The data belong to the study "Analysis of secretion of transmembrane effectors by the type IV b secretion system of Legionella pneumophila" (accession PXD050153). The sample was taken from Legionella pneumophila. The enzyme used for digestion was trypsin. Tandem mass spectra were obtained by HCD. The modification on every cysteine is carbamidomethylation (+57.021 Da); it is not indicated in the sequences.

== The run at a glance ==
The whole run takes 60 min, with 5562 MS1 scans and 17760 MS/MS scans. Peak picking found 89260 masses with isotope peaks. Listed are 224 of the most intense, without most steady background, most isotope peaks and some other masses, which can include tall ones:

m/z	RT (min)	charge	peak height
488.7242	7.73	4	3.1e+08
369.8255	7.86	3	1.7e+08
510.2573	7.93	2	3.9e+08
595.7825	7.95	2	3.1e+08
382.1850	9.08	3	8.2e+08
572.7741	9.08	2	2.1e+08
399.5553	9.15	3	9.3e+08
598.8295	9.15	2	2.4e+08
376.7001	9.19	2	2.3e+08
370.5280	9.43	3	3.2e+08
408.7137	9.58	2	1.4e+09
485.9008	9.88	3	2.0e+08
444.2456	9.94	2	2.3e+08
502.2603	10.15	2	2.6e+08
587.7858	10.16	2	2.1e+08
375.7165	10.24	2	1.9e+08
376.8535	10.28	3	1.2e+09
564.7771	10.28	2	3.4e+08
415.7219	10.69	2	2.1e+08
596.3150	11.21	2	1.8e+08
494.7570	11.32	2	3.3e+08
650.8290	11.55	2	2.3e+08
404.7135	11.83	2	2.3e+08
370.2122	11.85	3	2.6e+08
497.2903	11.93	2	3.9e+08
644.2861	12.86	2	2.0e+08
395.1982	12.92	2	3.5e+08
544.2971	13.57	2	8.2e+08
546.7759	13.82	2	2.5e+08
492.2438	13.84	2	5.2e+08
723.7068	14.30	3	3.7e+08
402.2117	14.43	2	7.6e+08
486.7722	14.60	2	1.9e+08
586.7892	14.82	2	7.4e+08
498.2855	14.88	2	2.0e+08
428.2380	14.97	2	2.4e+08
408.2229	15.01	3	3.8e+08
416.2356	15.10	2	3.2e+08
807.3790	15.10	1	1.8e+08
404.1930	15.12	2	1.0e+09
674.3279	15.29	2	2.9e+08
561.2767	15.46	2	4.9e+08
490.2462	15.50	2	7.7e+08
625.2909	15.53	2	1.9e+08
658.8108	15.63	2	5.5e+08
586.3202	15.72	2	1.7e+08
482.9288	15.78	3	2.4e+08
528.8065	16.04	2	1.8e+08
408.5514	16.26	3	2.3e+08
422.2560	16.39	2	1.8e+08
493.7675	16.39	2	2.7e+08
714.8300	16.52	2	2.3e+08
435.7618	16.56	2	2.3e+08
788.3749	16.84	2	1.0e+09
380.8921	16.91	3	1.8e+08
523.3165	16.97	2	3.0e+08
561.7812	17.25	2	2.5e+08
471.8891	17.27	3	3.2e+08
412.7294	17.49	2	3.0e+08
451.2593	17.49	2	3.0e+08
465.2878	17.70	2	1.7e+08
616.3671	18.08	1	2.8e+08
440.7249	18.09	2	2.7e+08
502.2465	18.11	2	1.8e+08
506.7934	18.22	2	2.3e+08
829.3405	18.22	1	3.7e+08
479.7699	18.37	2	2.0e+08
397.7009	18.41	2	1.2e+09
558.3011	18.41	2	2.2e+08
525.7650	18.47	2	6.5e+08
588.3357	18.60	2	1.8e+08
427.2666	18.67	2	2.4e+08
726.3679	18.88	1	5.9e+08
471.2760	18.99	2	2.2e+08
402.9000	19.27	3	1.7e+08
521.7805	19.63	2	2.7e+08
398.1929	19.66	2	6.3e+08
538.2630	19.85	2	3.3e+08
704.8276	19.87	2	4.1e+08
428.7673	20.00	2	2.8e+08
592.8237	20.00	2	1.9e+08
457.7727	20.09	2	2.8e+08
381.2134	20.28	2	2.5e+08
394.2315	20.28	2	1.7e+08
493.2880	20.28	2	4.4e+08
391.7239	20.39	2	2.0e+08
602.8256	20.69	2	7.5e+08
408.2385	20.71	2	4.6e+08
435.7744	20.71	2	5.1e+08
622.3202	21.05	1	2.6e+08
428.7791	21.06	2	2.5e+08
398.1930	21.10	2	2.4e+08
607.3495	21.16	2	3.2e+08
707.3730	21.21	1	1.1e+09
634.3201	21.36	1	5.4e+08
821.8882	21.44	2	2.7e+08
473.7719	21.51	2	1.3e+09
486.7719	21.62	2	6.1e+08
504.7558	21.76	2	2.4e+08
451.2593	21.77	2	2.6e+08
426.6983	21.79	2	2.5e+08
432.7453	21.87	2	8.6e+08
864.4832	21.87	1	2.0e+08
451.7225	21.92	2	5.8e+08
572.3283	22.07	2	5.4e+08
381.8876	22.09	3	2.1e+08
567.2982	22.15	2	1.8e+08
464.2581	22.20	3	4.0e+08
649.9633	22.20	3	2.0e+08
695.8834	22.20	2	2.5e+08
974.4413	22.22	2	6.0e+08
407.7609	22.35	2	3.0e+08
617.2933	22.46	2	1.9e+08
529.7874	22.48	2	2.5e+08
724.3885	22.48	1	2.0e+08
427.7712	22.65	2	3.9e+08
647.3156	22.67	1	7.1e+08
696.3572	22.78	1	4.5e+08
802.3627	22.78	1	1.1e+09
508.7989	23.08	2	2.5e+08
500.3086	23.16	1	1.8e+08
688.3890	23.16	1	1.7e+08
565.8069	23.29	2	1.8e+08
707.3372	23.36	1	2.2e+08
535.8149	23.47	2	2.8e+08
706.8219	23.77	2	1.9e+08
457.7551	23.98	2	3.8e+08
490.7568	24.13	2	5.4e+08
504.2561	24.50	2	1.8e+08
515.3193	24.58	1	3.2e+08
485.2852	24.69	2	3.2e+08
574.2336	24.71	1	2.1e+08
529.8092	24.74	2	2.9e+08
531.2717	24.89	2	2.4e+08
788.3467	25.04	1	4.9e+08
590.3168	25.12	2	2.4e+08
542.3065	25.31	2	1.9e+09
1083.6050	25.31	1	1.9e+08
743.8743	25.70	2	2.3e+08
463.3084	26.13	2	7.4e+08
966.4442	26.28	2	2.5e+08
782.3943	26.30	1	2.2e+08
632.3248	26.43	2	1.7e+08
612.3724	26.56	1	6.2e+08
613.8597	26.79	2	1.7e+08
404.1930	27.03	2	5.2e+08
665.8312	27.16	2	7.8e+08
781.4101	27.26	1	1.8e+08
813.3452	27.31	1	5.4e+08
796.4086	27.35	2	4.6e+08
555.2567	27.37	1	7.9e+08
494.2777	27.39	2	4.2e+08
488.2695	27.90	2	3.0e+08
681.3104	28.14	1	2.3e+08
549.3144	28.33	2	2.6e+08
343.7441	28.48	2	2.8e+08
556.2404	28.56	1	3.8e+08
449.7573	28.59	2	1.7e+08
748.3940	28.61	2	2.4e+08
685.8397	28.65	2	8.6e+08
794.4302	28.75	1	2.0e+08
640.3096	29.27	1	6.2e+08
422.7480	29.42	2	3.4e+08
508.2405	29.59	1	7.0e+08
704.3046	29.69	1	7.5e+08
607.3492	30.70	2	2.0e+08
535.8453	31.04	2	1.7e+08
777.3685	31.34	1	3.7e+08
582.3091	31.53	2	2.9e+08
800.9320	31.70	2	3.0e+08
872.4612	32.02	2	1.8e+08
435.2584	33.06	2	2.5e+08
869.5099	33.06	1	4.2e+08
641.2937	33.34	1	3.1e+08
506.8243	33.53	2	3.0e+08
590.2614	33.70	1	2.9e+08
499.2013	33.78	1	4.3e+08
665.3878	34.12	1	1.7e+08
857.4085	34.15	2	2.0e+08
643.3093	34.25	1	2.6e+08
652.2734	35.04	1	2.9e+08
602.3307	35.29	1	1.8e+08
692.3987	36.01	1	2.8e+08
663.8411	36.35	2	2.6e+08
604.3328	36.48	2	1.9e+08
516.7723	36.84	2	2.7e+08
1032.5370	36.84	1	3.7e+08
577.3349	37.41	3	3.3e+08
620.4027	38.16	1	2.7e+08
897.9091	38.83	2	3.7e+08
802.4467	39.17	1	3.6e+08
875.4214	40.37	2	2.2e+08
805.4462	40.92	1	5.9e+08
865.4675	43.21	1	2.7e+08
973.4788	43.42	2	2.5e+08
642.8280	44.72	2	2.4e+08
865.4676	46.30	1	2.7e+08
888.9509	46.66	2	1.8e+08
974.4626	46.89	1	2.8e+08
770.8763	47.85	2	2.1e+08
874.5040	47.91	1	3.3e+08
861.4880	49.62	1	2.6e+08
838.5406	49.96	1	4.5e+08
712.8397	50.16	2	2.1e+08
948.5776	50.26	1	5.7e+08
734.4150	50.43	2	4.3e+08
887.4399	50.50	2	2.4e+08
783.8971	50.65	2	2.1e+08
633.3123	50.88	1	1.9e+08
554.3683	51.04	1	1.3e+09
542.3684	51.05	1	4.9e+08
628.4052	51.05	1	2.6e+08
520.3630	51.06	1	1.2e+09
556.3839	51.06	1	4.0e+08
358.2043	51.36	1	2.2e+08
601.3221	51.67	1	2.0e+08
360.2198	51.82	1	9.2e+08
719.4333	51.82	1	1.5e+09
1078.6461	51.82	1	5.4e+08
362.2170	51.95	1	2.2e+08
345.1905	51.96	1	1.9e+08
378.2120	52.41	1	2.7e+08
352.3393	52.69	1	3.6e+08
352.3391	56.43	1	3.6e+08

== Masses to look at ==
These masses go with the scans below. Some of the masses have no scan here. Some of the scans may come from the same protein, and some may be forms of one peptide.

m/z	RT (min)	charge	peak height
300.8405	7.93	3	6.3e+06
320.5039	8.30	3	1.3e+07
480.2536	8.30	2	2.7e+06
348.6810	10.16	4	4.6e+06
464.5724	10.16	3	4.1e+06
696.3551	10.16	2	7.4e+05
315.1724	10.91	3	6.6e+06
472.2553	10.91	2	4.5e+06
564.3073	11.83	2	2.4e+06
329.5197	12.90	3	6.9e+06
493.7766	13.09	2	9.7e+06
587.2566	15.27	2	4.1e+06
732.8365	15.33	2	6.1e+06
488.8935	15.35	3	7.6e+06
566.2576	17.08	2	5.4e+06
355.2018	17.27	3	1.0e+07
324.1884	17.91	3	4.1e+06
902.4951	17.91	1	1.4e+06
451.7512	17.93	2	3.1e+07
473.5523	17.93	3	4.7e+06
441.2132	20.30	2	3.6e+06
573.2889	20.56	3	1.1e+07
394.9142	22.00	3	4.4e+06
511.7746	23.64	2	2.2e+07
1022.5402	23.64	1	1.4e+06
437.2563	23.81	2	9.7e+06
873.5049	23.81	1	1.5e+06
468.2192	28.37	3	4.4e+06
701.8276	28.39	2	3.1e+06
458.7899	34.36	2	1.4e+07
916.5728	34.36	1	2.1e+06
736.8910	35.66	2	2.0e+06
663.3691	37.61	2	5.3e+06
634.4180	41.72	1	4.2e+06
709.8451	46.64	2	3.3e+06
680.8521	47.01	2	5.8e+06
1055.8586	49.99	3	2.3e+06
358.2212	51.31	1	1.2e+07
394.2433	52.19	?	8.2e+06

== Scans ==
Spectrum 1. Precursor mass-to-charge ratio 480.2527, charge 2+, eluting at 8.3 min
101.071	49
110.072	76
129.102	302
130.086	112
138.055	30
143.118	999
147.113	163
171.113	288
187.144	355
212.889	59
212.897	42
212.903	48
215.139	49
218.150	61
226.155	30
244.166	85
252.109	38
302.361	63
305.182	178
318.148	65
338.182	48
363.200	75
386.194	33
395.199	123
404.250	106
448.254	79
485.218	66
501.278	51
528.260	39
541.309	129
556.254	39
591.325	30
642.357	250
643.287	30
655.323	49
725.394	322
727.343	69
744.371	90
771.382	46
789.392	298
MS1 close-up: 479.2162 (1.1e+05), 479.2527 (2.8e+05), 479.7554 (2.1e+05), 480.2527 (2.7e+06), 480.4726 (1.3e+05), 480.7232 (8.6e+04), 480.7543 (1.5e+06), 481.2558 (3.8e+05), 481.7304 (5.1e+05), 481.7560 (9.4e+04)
Suggested sequence: GIM[+15.9949]THVSAK [0.99]
Source protein: Small ribosomal subunit protein uS8 (rpsH, Q5ZYM9)
Matched peaks: 147.113 y1 | 218.150 y2 | 305.182 y3 | 404.250 y4 | 541.309 y5 | 642.357 y6 | 789.392 y7 | 395.199 y7 2+ | 171.113 b2 | 318.148 b3 | 556.254 b5 | 655.323 b6 | 129.102 y1-H2O | 130.086 y1-NH3 | 725.394 y7-CH4SO | 771.382 y7-H2O | 363.200 y7-CH4SO 2+ | 386.194 y7-H2O 2+ | 591.325 b6-CH4SO | 143.118 a2 | 528.260 a5 | 448.254 prec-CH4SO 2+ | 338.182 internal THV | 485.218 internal M[+15.9949]THV | 110.072 immonium H

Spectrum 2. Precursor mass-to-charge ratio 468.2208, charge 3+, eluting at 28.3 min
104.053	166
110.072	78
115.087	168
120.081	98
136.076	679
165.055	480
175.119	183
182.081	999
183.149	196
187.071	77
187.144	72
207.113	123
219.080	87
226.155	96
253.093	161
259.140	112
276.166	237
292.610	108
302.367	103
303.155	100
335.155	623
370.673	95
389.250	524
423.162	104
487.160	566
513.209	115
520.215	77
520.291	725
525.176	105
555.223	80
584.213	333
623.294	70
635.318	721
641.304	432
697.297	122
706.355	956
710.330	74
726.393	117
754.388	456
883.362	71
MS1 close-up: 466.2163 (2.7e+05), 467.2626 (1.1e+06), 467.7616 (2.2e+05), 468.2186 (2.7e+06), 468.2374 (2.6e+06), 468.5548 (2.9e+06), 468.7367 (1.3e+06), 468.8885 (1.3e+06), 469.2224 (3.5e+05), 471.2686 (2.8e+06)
Suggested sequence: SM[+15.9949]HDPIADMLTR [0.98]
Source protein: Small ribosomal subunit protein uS8 (rpsH, Q5ZYM9)
Matched peaks: 175.119 y1 | 276.166 y2 | 389.250 y3 | 520.291 y4 | 635.318 y5 | 706.355 y6 | 487.160 b4 | 584.213 b5 | 292.610 b5 2+ | 697.297 b6 | 883.362 b8 | 259.140 y2-NH3 | 423.162 b4-CH4SO | 520.215 b5-CH4SO | 187.071 internal AD | 253.093 internal HD | 104.053 immonium M | 110.072 immonium H

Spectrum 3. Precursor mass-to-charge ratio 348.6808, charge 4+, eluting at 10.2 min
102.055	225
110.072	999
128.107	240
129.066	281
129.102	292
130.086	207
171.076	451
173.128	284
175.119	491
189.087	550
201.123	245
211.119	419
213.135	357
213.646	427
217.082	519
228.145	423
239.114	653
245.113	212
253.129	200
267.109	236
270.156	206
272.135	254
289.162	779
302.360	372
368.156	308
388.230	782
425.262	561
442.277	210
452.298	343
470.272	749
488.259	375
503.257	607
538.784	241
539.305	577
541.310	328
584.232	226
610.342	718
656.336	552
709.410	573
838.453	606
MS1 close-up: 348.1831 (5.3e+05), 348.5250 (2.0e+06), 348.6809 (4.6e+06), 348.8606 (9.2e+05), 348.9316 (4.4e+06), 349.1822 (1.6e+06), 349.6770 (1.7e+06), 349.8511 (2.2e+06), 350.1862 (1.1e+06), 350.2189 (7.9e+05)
Suggested sequence: VTDTHEVANHRL [0.99]
Source protein: Dot/Icm T4SS effector (lpg1851, Q5ZUE7)
Matched peaks: 425.262 y3 | 213.135 y3 2+ | 539.305 y4 | 270.156 y4 2+ | 610.342 y5 | 709.410 y6 | 838.453 y7 | 488.259 y8 2+ | 538.784 y9 2+ | 201.123 b2 | 173.128 a2 | 368.156 internal THE | 102.055 immonium E | 110.072 immonium H

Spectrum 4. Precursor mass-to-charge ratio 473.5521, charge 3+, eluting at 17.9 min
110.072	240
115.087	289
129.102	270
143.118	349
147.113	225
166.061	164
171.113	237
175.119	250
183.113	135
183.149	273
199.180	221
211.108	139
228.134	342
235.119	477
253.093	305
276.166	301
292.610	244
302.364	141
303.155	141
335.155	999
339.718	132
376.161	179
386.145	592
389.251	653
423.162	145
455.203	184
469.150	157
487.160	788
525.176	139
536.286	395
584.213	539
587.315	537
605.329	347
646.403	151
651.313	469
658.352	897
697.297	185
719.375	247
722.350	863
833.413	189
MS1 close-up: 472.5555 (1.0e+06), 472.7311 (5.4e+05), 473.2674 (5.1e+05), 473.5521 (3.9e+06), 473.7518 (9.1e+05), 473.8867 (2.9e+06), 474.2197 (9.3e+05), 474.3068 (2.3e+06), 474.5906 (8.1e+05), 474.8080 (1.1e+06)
Relative to scan 2, this peptide measures about 15.99 Da heavier. The peaks in common include that scan's b4, b5, b5 2+, b6, y1, y2 and y3. Shifted by that mass: scan 2's y4 to 536.286, y5 to 651.313, y6 to 722.350.
Suggested sequence: SM[+15.9949]HDPIADM[+15.9949]LTR [0.99]
Source protein: Small ribosomal subunit protein uS8 (rpsH, Q5ZYM9)
Matched peaks: 175.119 y1 | 276.166 y2 | 389.251 y3 | 536.286 y4 | 651.313 y5 | 722.350 y6 | 487.160 b4 | 584.213 b5 | 292.610 b5 2+ | 697.297 b6 | 587.315 y5-CH4SO | 658.352 y6-CH4SO | 423.162 b4-CH4SO | 469.150 b4-H2O | 110.072 immonium H

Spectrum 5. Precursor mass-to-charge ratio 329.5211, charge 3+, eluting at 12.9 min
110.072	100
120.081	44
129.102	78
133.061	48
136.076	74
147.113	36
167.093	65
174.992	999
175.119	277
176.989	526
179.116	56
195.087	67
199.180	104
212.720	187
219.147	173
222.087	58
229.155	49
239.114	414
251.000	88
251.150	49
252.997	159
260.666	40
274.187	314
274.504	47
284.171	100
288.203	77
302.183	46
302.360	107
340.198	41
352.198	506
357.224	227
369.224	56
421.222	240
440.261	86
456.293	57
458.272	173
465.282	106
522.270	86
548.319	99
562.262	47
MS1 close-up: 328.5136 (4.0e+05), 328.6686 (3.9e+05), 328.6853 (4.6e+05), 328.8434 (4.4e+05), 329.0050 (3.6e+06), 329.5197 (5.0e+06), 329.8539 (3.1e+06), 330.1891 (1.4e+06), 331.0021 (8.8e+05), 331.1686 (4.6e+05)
Suggested sequence: THLITM[+15.9949]VR [0.99]
Source protein: Large ribosomal subunit protein uL29 (rpmC, Q5ZYN5)
Matched peaks: 175.119 y1 | 274.187 y2 | 421.222 y3 | 522.270 y4 | 239.114 b2 | 352.198 b3 | 465.282 b4 | 357.224 y3-CH4SO | 458.272 y4-CH4SO | 548.319 b5-H2O | 110.072 immonium H

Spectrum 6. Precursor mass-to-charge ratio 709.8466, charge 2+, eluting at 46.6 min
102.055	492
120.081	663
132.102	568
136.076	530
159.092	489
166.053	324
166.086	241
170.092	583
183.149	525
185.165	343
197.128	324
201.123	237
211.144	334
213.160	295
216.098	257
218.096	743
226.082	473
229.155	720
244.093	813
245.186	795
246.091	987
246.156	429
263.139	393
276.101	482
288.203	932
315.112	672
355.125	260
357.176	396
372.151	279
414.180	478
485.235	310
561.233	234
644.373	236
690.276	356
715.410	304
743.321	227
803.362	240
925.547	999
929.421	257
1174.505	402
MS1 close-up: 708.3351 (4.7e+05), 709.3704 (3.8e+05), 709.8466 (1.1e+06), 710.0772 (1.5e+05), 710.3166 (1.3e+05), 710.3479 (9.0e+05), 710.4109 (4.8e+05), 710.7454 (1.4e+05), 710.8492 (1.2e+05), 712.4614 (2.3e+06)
Suggested sequence: NMSVEELQNELL [0.99]
Source protein: Large ribosomal subunit protein uL29 (rpmC, Q5ZYN5)
Matched peaks: 132.102 y1 | 245.186 y2 | 246.091 b2 | 561.233 b5 | 690.276 b6 | 803.362 b7 | 1174.505 b10 | 315.112 b3-H2O | 414.180 b4-H2O | 218.096 a2 | 357.176 internal NEL | 372.151 internal QNE | 485.235 internal ELQN | 102.055 immonium E

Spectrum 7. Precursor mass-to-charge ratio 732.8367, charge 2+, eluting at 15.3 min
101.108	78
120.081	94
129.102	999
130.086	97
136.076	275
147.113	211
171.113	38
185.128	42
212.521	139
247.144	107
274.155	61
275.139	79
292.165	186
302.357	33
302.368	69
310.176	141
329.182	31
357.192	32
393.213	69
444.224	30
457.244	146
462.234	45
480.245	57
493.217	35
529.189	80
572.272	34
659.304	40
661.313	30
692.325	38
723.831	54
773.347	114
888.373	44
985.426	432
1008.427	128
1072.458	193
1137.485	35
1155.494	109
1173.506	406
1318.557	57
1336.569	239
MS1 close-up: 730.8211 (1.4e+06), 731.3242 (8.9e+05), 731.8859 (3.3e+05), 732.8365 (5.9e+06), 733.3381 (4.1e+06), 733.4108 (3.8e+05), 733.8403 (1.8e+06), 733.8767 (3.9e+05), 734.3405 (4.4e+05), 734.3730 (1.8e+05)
Suggested sequence: KYTSPDNSDFYK [0.99]
Source protein: Dot/Icm T4SS effector (lpg1851, Q5ZUE7)
Matched peaks: 147.113 y1 | 310.176 y2 | 457.244 y3 | 572.272 y4 | 659.304 y5 | 773.347 y6 | 888.373 y7 | 985.426 y8 | 493.217 y8 2+ | 1072.458 y9 | 1173.506 y10 | 1336.569 y11 | 292.165 b2 | 393.213 b3 | 480.245 b4 | 692.325 b6 | 1008.427 b9 | 1155.494 b10 | 1318.557 b11 | 129.102 y1-H2O | 130.086 y1-NH3 | 274.155 b2-H2O | 275.139 b2-NH3 | 462.234 b4-H2O | 1137.485 b10-H2O | 101.108 a1 | 723.831 prec-H2O 2+ | 529.189 internal PDNSD | 120.081 immonium F | 136.076 immonium Y

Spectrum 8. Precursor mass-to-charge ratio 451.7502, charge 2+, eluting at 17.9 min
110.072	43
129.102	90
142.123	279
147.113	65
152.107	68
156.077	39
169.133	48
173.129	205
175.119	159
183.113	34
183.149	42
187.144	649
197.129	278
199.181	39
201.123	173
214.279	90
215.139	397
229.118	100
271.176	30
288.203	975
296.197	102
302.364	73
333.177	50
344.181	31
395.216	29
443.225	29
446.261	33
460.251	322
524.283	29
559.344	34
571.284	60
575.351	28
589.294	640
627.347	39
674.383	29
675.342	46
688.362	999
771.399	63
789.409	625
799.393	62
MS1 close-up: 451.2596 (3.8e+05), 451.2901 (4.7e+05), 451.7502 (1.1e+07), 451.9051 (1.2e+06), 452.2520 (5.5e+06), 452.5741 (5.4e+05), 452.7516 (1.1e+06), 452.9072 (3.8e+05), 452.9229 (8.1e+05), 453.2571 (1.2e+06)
Suggested sequence: ITVEGDLR [0.99]
Source protein: Small ribosomal subunit protein uS13 (rpsM, Q5ZYM1)
Matched peaks: 175.119 y1 | 288.203 y2 | 460.251 y4 | 589.294 y5 | 688.362 y6 | 789.409 y7 | 215.139 b2 | 271.176 y2-NH3 | 443.225 y4-NH3 | 571.284 y5-H2O | 771.399 y7-H2O | 197.129 b2-H2O | 296.197 b3-H2O | 187.144 a2 | 173.129 internal TV-CO | 183.113 internal TV-H2O | 201.123 internal TV | 229.118 internal VE

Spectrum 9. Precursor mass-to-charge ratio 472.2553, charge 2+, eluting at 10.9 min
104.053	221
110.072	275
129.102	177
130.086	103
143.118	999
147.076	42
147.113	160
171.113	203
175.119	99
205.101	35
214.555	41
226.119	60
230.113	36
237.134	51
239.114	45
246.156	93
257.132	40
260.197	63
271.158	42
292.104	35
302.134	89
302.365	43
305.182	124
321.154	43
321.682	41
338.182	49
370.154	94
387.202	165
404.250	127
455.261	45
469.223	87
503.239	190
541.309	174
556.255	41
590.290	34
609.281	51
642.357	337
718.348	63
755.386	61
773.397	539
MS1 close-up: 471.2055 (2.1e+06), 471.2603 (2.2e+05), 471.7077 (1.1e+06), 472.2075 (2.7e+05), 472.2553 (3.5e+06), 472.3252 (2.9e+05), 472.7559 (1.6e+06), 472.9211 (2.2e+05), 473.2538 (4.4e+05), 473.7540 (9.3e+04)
Relative to scan 1, this peptide measures about 15.99 Da lighter. Shared peaks include scan 1's b2, y1, y3, y4, y5 and y6. Shifted by that mass, divided by the ion's charge: that scan's y7 to 773.397, y7 2+ to 387.202.
Suggested sequence: GIMTHVSAK [0.99]
Source protein: Small ribosomal subunit protein uS8 (rpsH, Q5ZYM9)
Matched peaks: 147.113 y1 | 305.182 y3 | 404.250 y4 | 541.309 y5 | 271.158 y5 2+ | 642.357 y6 | 321.682 y6 2+ | 773.397 y7 | 387.202 y7 2+ | 171.113 b2 | 129.102 y1-H2O | 130.086 y1-NH3 | 755.386 y7-H2O | 143.118 a2 | 237.134 internal HV | 239.114 internal TH | 338.182 internal THV | 370.154 internal MTH | 469.223 internal MTHV | 104.053 immonium M | 110.072 immonium H

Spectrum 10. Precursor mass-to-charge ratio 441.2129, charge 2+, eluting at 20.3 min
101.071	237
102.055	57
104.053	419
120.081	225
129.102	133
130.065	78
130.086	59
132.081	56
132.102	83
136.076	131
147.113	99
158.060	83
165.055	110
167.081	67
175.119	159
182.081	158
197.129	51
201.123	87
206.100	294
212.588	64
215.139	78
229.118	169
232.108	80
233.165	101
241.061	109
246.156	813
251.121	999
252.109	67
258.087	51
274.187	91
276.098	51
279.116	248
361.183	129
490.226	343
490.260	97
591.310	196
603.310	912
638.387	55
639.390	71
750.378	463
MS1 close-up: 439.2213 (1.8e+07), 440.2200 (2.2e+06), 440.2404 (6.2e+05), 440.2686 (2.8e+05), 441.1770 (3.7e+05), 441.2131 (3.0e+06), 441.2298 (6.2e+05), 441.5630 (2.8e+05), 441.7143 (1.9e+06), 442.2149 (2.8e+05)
Suggested sequence: MFIEDAR [0.99]
Source protein: L,D-transpeptidase (C3928_06690, A0A2S6EZ29)
Matched peaks: 175.119 y1 | 246.156 y2 | 361.183 y3 | 490.226 y4 | 603.310 y5 | 750.378 y6 | 279.116 b2 | 251.121 a2 | 102.055 immonium E | 104.053 immonium M | 120.081 immonium F

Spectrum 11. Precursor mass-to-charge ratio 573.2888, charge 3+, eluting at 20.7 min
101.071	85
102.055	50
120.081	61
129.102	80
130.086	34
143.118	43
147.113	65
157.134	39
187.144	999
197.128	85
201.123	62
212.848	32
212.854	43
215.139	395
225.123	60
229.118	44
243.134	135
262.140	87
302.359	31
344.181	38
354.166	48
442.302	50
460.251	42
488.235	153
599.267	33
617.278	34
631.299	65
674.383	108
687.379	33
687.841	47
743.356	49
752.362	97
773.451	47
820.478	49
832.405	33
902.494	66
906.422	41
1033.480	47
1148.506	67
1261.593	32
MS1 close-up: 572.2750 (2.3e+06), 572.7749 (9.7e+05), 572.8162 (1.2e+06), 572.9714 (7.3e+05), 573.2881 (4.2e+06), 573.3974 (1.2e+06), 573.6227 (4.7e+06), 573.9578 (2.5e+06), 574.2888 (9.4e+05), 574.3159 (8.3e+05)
Suggested sequence: TIELLDNSSKEPEDK [0.99]
Source protein: Dot/Icm T4SS effector (lpg1851, Q5ZUE7)
Matched peaks: 147.113 y1 | 262.140 y2 | 488.235 y4 | 617.278 y5 | 832.405 y7 | 1033.480 y9 | 1148.506 y10 | 1261.593 y11 | 631.299 y11 2+ | 687.841 y12 2+ | 752.362 y13 2+ | 215.139 b2 | 344.181 b3 | 129.102 y1-H2O | 130.086 y1-NH3 | 599.267 y5-H2O | 743.356 y13-H2O 2+ | 197.128 b2-H2O | 187.144 a2 | 201.123 internal LD-CO | 225.123 internal IE-H2O | 229.118 internal LD | 243.134 internal IE | 102.055 immonium E

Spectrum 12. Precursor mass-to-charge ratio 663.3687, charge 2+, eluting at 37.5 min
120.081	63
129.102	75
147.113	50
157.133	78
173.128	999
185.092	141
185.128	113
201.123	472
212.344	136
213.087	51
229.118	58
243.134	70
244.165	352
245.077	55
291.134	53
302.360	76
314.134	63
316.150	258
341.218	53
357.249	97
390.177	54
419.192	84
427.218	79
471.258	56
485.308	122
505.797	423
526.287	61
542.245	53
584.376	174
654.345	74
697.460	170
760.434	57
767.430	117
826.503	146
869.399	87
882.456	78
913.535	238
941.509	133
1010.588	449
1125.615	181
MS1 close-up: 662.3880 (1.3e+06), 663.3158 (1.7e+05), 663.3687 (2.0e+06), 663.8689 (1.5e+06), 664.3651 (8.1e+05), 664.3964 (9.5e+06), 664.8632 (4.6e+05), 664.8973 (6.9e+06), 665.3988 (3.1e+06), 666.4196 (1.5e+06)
Suggested sequence: SLDPSELVQLPK [0.99]
Source protein: SulP family inorganic anion transporter (JBJ86_10475, A0AAN5PIU5)
Matched peaks: 147.113 y1 | 244.165 y2 | 357.249 y3 | 485.308 y4 | 584.376 y5 | 697.460 y6 | 826.503 y7 | 913.535 y8 | 1010.588 y9 | 505.797 y9 2+ | 1125.615 y10 | 201.123 b2 | 316.150 b3 | 129.102 y1-H2O | 173.128 a2 | 185.092 internal PS | 213.087 internal DP | 229.118 internal LD | 243.134 internal EL | 314.134 internal PSE | 341.218 internal LVQ | 427.218 internal PSEL | 526.287 internal PSELV | 654.345 internal PSELVQ

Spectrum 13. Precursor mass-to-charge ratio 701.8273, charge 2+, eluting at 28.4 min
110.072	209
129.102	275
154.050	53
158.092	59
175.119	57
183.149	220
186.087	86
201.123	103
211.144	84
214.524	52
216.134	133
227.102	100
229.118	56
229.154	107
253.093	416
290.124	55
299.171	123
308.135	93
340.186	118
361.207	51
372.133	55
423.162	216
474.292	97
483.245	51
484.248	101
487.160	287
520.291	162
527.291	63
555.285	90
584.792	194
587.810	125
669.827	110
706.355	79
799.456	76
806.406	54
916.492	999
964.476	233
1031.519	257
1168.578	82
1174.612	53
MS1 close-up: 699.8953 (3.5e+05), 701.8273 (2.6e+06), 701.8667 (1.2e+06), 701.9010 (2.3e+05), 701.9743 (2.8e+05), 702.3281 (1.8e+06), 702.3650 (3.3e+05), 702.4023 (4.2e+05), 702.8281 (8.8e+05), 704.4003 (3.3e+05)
Same neutral mass as scan 2, in a different charge state and at about the same time. The peaks in common include scan 2's b4, y1, y4 and y6.
Suggested sequence: SM[+15.9949]HDPIADMLTR [0.99]
Source protein: Small ribosomal subunit protein uS8 (rpsH, Q5ZYM9)
Matched peaks: 175.119 y1 | 520.291 y4 | 706.355 y6 | 916.492 y8 | 1031.519 y9 | 1168.578 y10 | 584.792 y10 2+ | 372.133 b3 | 487.160 b4 | 158.092 y1-NH3 | 308.135 b3-CH4SO | 423.162 b4-CH4SO | 669.827 prec-CH4SO 2+ | 183.149 internal PI-CO | 211.144 internal PI | 253.093 internal HD | 110.072 immonium H

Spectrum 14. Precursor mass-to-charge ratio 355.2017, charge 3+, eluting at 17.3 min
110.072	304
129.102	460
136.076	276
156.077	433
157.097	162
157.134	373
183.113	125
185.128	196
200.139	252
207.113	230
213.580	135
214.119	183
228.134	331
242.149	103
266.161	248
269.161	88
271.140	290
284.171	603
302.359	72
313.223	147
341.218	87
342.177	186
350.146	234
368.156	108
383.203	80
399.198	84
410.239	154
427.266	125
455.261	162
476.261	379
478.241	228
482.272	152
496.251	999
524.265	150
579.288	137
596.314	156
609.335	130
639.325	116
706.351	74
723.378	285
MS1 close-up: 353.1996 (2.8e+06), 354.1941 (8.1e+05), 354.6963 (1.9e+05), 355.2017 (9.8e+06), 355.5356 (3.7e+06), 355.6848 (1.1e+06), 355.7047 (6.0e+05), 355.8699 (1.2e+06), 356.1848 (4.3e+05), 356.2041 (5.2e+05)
Suggested sequence: IAGVNIPDHK [0.99]
Source protein: Small ribosomal subunit protein uS13 (rpsM, Q5ZYM1)
Matched peaks: 284.171 y2 | 399.198 y3 | 496.251 y4 | 609.335 y5 | 723.378 y6 | 185.128 b2 | 242.149 b3 | 341.218 b4 | 455.261 b5 | 129.102 y1-H2O | 266.161 y2-H2O | 478.241 y4-H2O | 706.351 y6-NH3 | 157.134 a2 | 313.223 a4 | 427.266 a5 | 157.097 internal GV | 200.139 internal NI-CO | 214.119 internal VN | 228.134 internal NI | 271.140 internal GVN | 342.177 internal AGVN | 350.146 internal PDH | 110.072 immonium H

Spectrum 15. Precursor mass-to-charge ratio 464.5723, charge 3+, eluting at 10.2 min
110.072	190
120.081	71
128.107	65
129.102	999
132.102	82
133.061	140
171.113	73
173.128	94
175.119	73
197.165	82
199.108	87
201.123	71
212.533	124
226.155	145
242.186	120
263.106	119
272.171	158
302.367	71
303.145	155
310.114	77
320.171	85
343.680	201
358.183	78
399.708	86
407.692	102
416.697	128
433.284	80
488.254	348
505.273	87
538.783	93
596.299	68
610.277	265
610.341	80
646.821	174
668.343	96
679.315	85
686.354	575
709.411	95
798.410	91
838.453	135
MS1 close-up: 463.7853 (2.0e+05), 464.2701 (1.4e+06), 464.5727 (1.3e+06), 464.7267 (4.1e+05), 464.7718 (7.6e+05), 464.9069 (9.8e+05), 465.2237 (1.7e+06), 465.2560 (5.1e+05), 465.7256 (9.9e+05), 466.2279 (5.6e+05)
The same neutral mass as scan 3, at another charge and at about the same time. Shared peaks include scan 3's b2, y5, y6, y7 and y9 2+.
Suggested sequence: VTDTHEVANHRL [0.99]
Source protein: Dot/Icm T4SS effector (lpg1851, Q5ZUE7)
Matched peaks: 132.102 y1 | 610.341 y5 | 709.411 y6 | 838.453 y7 | 538.783 y9 2+ | 596.299 y10 2+ | 646.821 y11 2+ | 201.123 b2 | 173.128 a2 | 110.072 immonium H

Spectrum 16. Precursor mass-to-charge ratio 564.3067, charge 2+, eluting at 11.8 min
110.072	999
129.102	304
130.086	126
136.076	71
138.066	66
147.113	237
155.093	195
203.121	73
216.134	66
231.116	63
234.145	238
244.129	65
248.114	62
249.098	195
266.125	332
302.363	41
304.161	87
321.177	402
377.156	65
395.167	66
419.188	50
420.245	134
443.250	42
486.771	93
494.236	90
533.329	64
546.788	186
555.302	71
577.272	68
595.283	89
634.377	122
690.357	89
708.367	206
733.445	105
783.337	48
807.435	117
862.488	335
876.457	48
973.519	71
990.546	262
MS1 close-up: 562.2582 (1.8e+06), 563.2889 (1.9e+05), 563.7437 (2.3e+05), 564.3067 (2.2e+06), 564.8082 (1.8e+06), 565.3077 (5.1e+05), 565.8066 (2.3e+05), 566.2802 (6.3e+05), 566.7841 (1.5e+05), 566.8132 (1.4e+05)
Suggested sequence: HQQ[+0.9840]VTLVSSK [0.99]
Source protein: Small ribosomal subunit protein uS8 (rpsH, Q5ZYM9)
Matched peaks: 147.113 y1 | 234.145 y2 | 321.177 y3 | 420.245 y4 | 533.329 y5 | 634.377 y6 | 733.445 y7 | 862.488 y8 | 990.546 y9 | 266.125 b2 | 395.167 b3 | 494.236 b4 | 595.283 b5 | 708.367 b6 | 807.435 b7 | 129.102 y1-H2O | 130.086 y1-NH3 | 216.134 y2-H2O | 973.519 y9-NH3 | 486.771 y9-H2O 2+ | 248.114 b2-H2O | 249.098 b2-NH3 | 377.156 b3-H2O | 577.272 b5-H2O | 690.357 b6-H2O | 876.457 b8-H2O | 555.302 prec-H2O 2+ | 443.250 internal Q[+0.9840]VTL | 110.072 immonium H

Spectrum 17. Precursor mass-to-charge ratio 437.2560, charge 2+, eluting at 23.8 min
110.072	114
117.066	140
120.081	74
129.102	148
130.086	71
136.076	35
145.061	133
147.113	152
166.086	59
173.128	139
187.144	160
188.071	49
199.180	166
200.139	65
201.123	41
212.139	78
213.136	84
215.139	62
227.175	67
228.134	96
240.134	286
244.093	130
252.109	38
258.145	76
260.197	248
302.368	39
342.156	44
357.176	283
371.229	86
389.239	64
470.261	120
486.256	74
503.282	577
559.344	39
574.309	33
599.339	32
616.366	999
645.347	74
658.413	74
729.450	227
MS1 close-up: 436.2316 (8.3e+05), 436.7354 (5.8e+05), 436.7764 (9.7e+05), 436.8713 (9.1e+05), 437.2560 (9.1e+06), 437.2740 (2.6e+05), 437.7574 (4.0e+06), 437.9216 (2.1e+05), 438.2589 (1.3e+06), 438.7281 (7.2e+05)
Suggested sequence: GSIINELK [0.99]
Source protein: SulP family inorganic anion transporter (JBJ86_10475, A0AAN5PIU5)
Matched peaks: 147.113 y1 | 260.197 y2 | 389.239 y3 | 503.282 y4 | 616.366 y5 | 729.450 y6 | 145.061 b2 | 258.145 b3 | 371.229 b4 | 129.102 y1-H2O | 130.086 y1-NH3 | 486.256 y4-NH3 | 599.339 y5-NH3 | 240.134 b3-H2O | 117.066 a2 | 173.128 internal SI-CO | 199.180 internal II-CO | 200.139 internal IN-CO | 201.123 internal SI | 227.175 internal II | 228.134 internal IN | 244.093 internal NE | 357.176 internal INE | 470.261 internal IINE

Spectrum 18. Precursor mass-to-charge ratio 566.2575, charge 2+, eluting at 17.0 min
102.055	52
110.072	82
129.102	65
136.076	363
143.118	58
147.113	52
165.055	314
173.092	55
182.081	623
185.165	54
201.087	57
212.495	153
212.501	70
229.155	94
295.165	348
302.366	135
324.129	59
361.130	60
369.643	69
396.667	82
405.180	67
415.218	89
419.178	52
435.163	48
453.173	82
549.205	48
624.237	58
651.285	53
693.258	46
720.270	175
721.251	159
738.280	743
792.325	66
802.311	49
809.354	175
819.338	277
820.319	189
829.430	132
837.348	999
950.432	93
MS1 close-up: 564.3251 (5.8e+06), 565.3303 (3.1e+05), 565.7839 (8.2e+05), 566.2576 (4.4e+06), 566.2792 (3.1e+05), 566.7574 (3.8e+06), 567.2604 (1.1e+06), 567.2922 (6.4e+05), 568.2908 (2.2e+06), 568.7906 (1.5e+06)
Suggested sequence: EGHENGNVLY [0.99]
Source protein: Lipid A acyltransferase PagP (pagP, Q5ZZI5)
Matched peaks: 182.081 y1 | 295.165 y2 | 324.129 b3 | 453.173 b4 | 624.237 b6 | 738.280 b7 | 369.643 b7 2+ | 837.348 b8 | 419.178 b8 2+ | 950.432 b9 | 435.163 b4-H2O | 549.205 b5-H2O | 720.270 b7-H2O | 721.251 b7-NH3 | 361.130 b7-NH3 2+ | 819.338 b8-H2O | 820.319 b8-NH3 | 102.055 a1 | 809.354 a8 | 110.072 immonium H | 136.076 immonium Y

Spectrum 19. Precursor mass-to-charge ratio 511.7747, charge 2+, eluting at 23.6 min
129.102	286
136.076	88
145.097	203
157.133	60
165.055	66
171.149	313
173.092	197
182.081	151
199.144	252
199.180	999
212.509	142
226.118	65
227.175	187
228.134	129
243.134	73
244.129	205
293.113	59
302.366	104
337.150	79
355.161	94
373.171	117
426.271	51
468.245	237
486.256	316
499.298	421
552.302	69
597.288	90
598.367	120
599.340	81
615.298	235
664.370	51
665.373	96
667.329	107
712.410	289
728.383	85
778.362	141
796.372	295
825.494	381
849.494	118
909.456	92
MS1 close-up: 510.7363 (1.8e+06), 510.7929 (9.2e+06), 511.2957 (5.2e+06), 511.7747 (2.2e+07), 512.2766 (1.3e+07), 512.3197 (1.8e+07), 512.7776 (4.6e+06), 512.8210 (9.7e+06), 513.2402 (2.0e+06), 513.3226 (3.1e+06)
Suggested sequence: IIEDKLEY [0.99]
Source protein: Dot/Icm T4SS effector (lpg1851, Q5ZUE7)
Matched peaks: 182.081 y1 | 552.302 y4 | 667.329 y5 | 796.372 y6 | 909.456 y7 | 227.175 b2 | 599.340 b5 | 293.113 y2-H2O | 778.362 y6-H2O | 199.180 a2 | 355.161 internal EDK-H2O | 373.171 internal EDK | 486.256 internal IEDK | 136.076 immonium Y

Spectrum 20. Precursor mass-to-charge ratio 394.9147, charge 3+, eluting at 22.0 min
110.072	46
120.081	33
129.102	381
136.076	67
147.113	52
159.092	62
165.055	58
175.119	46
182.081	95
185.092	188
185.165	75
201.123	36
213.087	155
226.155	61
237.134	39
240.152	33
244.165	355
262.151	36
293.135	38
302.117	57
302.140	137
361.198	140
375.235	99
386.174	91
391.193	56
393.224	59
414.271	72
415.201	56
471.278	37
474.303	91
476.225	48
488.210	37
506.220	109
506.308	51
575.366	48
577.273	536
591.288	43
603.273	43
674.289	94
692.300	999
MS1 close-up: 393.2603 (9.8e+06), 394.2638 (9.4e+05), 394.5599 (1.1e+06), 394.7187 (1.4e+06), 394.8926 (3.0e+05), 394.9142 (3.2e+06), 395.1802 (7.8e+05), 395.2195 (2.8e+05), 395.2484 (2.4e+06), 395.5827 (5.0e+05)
Suggested sequence: LKPGM[+15.9949]IIAVPK [0.75]
Source protein: L,D-transpeptidase (C3928_06690, A0A2S6EZ29), if the peptide is right
Matched peaks: 147.113 y1 | 244.165 y2 | 414.271 y4 | 471.278 y9 2+ | 129.102 y1-H2O | 226.155 y2-H2O

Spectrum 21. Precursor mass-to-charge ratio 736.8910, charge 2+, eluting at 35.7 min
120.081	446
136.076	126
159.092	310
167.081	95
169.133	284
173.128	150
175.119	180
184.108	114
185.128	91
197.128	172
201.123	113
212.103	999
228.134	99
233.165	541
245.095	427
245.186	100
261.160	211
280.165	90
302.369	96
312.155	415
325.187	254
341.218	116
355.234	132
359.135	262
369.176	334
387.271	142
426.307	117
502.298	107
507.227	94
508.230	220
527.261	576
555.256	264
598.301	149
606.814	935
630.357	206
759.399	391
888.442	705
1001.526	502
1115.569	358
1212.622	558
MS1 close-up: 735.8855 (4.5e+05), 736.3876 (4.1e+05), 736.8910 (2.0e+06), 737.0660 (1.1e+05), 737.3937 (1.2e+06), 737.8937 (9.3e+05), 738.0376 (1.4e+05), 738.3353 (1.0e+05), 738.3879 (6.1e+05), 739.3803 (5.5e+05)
Suggested sequence: LFPNIEEQDIVR [0.99]
Source protein: L,D-transpeptidase (C3928_06690, A0A2S6EZ29)
Matched peaks: 175.119 y1 | 387.271 y3 | 502.298 y4 | 630.357 y5 | 759.399 y6 | 888.442 y7 | 1001.526 y8 | 1115.569 y9 | 1212.622 y10 | 606.814 y10 2+ | 261.160 b2 | 598.301 y10-NH3 2+ | 233.165 a2 | 184.108 internal PN-CO | 212.103 internal PN | 228.134 internal NI | 325.187 internal PNI | 120.081 immonium F

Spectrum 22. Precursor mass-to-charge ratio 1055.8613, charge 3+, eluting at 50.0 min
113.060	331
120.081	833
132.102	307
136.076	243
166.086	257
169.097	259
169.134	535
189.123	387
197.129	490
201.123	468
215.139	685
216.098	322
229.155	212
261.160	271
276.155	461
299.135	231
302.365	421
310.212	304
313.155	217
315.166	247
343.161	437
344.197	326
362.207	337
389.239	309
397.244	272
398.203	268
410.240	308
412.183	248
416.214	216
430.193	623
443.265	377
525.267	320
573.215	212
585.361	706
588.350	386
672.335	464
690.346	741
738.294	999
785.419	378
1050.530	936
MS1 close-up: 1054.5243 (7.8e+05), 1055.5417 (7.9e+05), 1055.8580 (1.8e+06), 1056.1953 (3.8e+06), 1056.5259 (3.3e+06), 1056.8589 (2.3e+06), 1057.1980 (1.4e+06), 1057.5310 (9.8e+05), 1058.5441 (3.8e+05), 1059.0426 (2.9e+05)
Suggested sequence: unidentified

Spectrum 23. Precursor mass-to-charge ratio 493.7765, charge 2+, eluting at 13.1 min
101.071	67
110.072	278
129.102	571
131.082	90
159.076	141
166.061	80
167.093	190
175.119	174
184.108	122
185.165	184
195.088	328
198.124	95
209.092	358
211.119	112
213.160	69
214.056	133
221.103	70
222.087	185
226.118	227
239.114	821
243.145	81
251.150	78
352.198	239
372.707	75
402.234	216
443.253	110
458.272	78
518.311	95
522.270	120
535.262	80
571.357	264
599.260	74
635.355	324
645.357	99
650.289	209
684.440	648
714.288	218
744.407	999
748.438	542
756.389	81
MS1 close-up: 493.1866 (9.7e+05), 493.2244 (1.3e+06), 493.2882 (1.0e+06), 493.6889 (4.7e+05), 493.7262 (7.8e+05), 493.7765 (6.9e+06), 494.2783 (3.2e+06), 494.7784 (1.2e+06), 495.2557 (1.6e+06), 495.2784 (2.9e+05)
The same neutral mass as scan 5, in a different charge state and at about the same time. The peaks in common include scan 5's b2, b3, y1 and y4.
Suggested sequence: THLITM[+15.9949]VR [0.99]
Source protein: Large ribosomal subunit protein uL29 (rpmC, Q5ZYN5)
Matched peaks: 175.119 y1 | 522.270 y4 | 635.355 y5 | 748.438 y6 | 443.253 y7 2+ | 239.114 b2 | 352.198 b3 | 458.272 y4-CH4SO | 571.357 y5-CH4SO | 684.440 y6-CH4SO | 221.103 b2-H2O | 211.119 a2 | 110.072 immonium H

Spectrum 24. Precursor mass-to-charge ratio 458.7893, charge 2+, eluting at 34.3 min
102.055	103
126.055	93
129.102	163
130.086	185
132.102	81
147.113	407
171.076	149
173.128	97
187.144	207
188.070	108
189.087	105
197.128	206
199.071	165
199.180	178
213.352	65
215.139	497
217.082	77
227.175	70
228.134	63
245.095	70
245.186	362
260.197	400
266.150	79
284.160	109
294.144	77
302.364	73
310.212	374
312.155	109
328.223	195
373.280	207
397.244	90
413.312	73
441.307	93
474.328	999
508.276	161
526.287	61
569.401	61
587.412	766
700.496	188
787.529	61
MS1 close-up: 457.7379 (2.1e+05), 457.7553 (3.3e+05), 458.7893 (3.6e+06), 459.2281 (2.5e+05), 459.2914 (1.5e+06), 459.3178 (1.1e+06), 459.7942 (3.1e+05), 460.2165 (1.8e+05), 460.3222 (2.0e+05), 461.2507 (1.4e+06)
Suggested sequence: ESIITLIK [0.99]
Source protein: Dot/Icm T4SS effector (lpg1851, Q5ZUE7)
Matched peaks: 147.113 y1 | 260.197 y2 | 373.280 y3 | 474.328 y4 | 587.412 y5 | 700.496 y6 | 787.529 y7 | 217.082 b2 | 129.102 y1-H2O | 130.086 y1-NH3 | 569.401 y5-H2O | 199.071 b2-H2O | 312.155 b3-H2O | 526.287 b5-H2O | 102.055 a1 | 189.087 a2 | 187.144 internal IT-CO | 197.128 internal IT-H2O | 199.180 internal II-CO | 215.139 internal IT | 227.175 internal II | 310.212 internal IIT-H2O | 328.223 internal IIT | 441.307 internal IITL

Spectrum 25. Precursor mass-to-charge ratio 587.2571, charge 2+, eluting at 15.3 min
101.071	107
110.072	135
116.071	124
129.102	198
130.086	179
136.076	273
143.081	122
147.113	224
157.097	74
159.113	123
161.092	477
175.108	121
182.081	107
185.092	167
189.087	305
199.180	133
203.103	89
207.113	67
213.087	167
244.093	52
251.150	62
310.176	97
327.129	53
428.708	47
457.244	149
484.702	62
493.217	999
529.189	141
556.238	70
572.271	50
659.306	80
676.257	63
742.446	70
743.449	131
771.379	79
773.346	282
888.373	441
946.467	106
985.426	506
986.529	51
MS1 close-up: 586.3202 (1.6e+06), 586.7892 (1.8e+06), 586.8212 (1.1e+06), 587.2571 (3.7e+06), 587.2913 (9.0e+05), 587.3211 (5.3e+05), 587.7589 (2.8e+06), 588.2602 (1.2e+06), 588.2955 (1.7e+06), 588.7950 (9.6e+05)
Relative to scan 7, the neutral mass is about 291.16 Da lighter. Shared peaks include that scan's y2, y3, y4, y5, y6, y7, y8 and y8 2+. Moved by the same mass: that scan's b4 to 189.087 (b2 here).
Suggested sequence: TSPDNSDFYK [0.99]
Source protein: Dot/Icm T4SS effector (lpg1851, Q5ZUE7)
Matched peaks: 147.113 y1 | 310.176 y2 | 457.244 y3 | 572.271 y4 | 659.306 y5 | 773.346 y6 | 888.373 y7 | 985.426 y8 | 493.217 y8 2+ | 189.087 b2 | 129.102 y1-H2O | 130.086 y1-NH3 | 484.702 y8-NH3 2+ | 161.092 a2 | 157.097 internal SP-CO | 185.092 internal SP | 213.087 internal PD | 327.129 internal PDN | 529.189 internal PDNSD | 676.257 internal PDNSDF | 136.076 immonium Y

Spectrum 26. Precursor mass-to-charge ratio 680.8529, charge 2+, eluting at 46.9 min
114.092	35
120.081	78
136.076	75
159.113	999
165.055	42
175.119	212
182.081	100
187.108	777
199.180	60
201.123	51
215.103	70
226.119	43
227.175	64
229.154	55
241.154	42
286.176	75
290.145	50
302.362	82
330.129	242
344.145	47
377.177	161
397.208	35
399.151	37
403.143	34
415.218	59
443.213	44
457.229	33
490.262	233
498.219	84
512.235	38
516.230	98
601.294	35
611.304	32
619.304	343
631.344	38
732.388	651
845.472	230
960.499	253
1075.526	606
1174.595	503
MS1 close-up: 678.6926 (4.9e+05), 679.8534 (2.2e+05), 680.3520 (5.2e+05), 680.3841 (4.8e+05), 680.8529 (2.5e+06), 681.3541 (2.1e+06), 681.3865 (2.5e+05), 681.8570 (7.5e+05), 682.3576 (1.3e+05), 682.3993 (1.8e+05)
Suggested sequence: SVVDDILELSDR [0.99]
Source protein: Dot/Icm T4SS effector (lpg1851, Q5ZUE7)
Matched peaks: 175.119 y1 | 290.145 y2 | 377.177 y3 | 490.262 y4 | 619.304 y5 | 732.388 y6 | 845.472 y7 | 960.499 y8 | 1075.526 y9 | 1174.595 y10 | 187.108 b2 | 286.176 b3 | 516.230 b5 | 601.294 y5-H2O | 498.219 b5-H2O | 611.304 b6-H2O | 159.113 a2 | 199.180 internal IL-CO | 201.123 internal LS | 215.103 internal VD | 227.175 internal IL | 330.129 internal VDD | 344.145 internal DDI | 443.213 internal VDDI | 457.229 internal DDIL

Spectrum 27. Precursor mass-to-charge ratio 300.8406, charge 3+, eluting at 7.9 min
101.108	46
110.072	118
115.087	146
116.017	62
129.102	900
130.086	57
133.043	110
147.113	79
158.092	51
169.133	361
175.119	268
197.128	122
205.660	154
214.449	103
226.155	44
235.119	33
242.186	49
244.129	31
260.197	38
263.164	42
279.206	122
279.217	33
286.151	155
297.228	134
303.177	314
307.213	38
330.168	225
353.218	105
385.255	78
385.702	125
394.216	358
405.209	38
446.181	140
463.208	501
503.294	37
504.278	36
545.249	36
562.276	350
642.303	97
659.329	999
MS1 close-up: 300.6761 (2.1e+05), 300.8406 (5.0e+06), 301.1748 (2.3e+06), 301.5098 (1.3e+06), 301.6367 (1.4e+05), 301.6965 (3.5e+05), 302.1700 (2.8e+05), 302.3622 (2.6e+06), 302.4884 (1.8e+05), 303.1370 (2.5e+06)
Suggested sequence: LKPVCQR [0.99]
Source protein: Lipid A acyltransferase PagP (pagP, Q5ZZI5)
Matched peaks: 175.119 y1 | 303.177 y2 | 463.208 y3 | 562.276 y4 | 659.329 y5 | 330.168 y5 2+ | 394.216 y6 2+ | 242.186 b2 | 158.092 y1-NH3 | 286.151 y2-NH3 | 446.181 y3-NH3 | 545.249 y4-NH3 | 642.303 y5-NH3 | 385.702 y6-NH3 2+ | 169.133 internal PV-CO | 197.128 internal PV | 226.155 internal KP | 101.108 immonium K | 133.043 immonium C(cam)

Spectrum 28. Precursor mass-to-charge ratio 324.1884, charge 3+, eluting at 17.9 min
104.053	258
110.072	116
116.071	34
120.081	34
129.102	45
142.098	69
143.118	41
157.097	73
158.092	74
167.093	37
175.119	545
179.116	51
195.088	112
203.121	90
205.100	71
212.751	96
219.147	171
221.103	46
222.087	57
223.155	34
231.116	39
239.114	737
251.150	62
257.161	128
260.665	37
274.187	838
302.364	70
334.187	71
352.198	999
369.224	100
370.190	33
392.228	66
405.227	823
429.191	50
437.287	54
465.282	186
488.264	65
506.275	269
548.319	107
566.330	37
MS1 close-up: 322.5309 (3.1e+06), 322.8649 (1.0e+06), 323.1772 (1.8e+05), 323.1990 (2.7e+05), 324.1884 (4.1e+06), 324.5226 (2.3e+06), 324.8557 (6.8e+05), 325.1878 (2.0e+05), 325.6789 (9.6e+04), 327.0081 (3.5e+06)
Relative to scan 23, this peptide measures about 16.00 Da lighter. Recurring here: that scan's b2, b3 and y1. Shifted by that mass: scan 23's y4 to 506.275.
Suggested sequence: THLITMVR [0.99]
Source protein: Large ribosomal subunit protein uL29 (rpmC, Q5ZYN5)
Matched peaks: 175.119 y1 | 274.187 y2 | 405.227 y3 | 506.275 y4 | 239.114 b2 | 352.198 b3 | 465.282 b4 | 566.330 b5 | 158.092 y1-NH3 | 257.161 y2-NH3 | 488.264 y4-H2O | 221.103 b2-H2O | 334.187 b3-H2O | 548.319 b5-H2O | 437.287 a4 | 203.121 internal MV-CO | 223.155 internal HL-CO | 231.116 internal MV | 251.150 internal HL | 104.053 immonium M | 110.072 immonium H

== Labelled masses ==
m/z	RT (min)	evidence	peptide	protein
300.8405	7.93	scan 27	LKPVCQR	pagP
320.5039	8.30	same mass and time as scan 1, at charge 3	GIM[+15.9949]THVSAK	rpsH
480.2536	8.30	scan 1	GIM[+15.9949]THVSAK	rpsH
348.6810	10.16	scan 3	VTDTHEVANHRL	Dot/Icm T4SS effector (Q5ZUE7)
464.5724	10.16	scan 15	VTDTHEVANHRL	Dot/Icm T4SS effector (Q5ZUE7)
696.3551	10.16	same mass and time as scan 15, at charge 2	VTDTHEVANHRL	Dot/Icm T4SS effector (Q5ZUE7)
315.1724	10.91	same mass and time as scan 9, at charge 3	GIMTHVSAK	rpsH
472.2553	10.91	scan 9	GIMTHVSAK	rpsH
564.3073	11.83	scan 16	HQQ[+0.9840]VTLVSSK	rpsH
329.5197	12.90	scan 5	THLITM[+15.9949]VR	rpmC
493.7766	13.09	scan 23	THLITM[+15.9949]VR	rpmC
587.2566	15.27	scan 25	TSPDNSDFYK	Dot/Icm T4SS effector (Q5ZUE7)
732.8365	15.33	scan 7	KYTSPDNSDFYK	Dot/Icm T4SS effector (Q5ZUE7)
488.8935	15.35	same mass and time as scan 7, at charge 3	KYTSPDNSDFYK	Dot/Icm T4SS effector (Q5ZUE7)
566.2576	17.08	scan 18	EGHENGNVLY	pagP
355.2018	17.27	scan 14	IAGVNIPDHK	rpsM
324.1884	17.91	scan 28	THLITMVR	rpmC
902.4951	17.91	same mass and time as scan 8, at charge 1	ITVEGDLR	rpsM
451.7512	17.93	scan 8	ITVEGDLR	rpsM
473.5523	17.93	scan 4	SM[+15.9949]HDPIADM[+15.9949]LTR	rpsH
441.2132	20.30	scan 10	MFIEDAR	L,D-transpeptidase (A0A2S6EZ29)
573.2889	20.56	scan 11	TIELLDNSSKEPEDK	Dot/Icm T4SS effector (Q5ZUE7)
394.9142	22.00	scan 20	LKPGM[+15.9949]IIAVPK (uncertain)	L,D-transpeptidase (A0A2S6EZ29), if the peptide is right
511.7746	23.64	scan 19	IIEDKLEY	Dot/Icm T4SS effector (Q5ZUE7)
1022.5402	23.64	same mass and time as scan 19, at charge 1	IIEDKLEY	Dot/Icm T4SS effector (Q5ZUE7)
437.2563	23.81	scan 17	GSIINELK	SulP family inorganic anion transporter (A0AAN5PIU5)
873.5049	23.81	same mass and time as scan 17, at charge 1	GSIINELK	SulP family inorganic anion transporter (A0AAN5PIU5)
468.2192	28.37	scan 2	SM[+15.9949]HDPIADMLTR	rpsH
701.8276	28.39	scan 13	SM[+15.9949]HDPIADMLTR	rpsH
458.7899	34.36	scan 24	ESIITLIK	Dot/Icm T4SS effector (Q5ZUE7)
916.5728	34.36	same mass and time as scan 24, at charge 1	ESIITLIK	Dot/Icm T4SS effector (Q5ZUE7)
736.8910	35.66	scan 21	LFPNIEEQDIVR	L,D-transpeptidase (A0A2S6EZ29)
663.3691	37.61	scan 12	SLDPSELVQLPK	SulP family inorganic anion transporter (A0AAN5PIU5)
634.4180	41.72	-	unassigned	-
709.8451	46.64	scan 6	NMSVEELQNELL	rpmC
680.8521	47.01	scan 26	SVVDDILELSDR	Dot/Icm T4SS effector (Q5ZUE7)
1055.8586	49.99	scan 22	unassigned	-
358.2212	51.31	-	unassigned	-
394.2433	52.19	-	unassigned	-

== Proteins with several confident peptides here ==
- Scans 1, 2, 4, 9, 13 and 16: 3 peptides of Small ribosomal subunit protein uS8 (rpsH, Q5ZYM9). These scans cover residues 2-13, 22-31 and 110-118 of its 131 residues.
- Scans 3, 7, 11, 15, 19, 24, 25 and 26: 7 peptides of Dot/Icm T4SS effector (lpg1851, Q5ZUE7). These scans cover residues 17-24, 32-39, 58-72, 92-103, 159-170 and 209-220 of its 220 residues.
- Scans 5, 6, 23 and 28: 2 peptides of Large ribosomal subunit protein uL29 (rpmC, Q5ZYN5). These scans cover residues 9-20 and 41-48 of its 64 residues.
- Scans 8 and 14: 2 peptides of Small ribosomal subunit protein uS13 (rpsM, Q5ZYM1). These scans cover residues 4-13 and 63-70 of its 118 residues.
- Scans 10 and 21: 2 peptides of L,D-transpeptidase (C3928_06690, A0A2S6EZ29). These scans cover residues 51-62 and 208-214 of its 248 residues. Scan 20 may belong here too.
- Scans 12 and 17: 2 peptides of SulP family inorganic anion transporter (JBJ86_10475, A0AAN5PIU5). These scans cover residues 233-244 and 465-472 of its 517 residues.
- Scans 18 and 27: 2 peptides of Lipid A acyltransferase PagP (pagP, Q5ZZI5). These scans cover residues 34-40 and 174-183 of its 190 residues.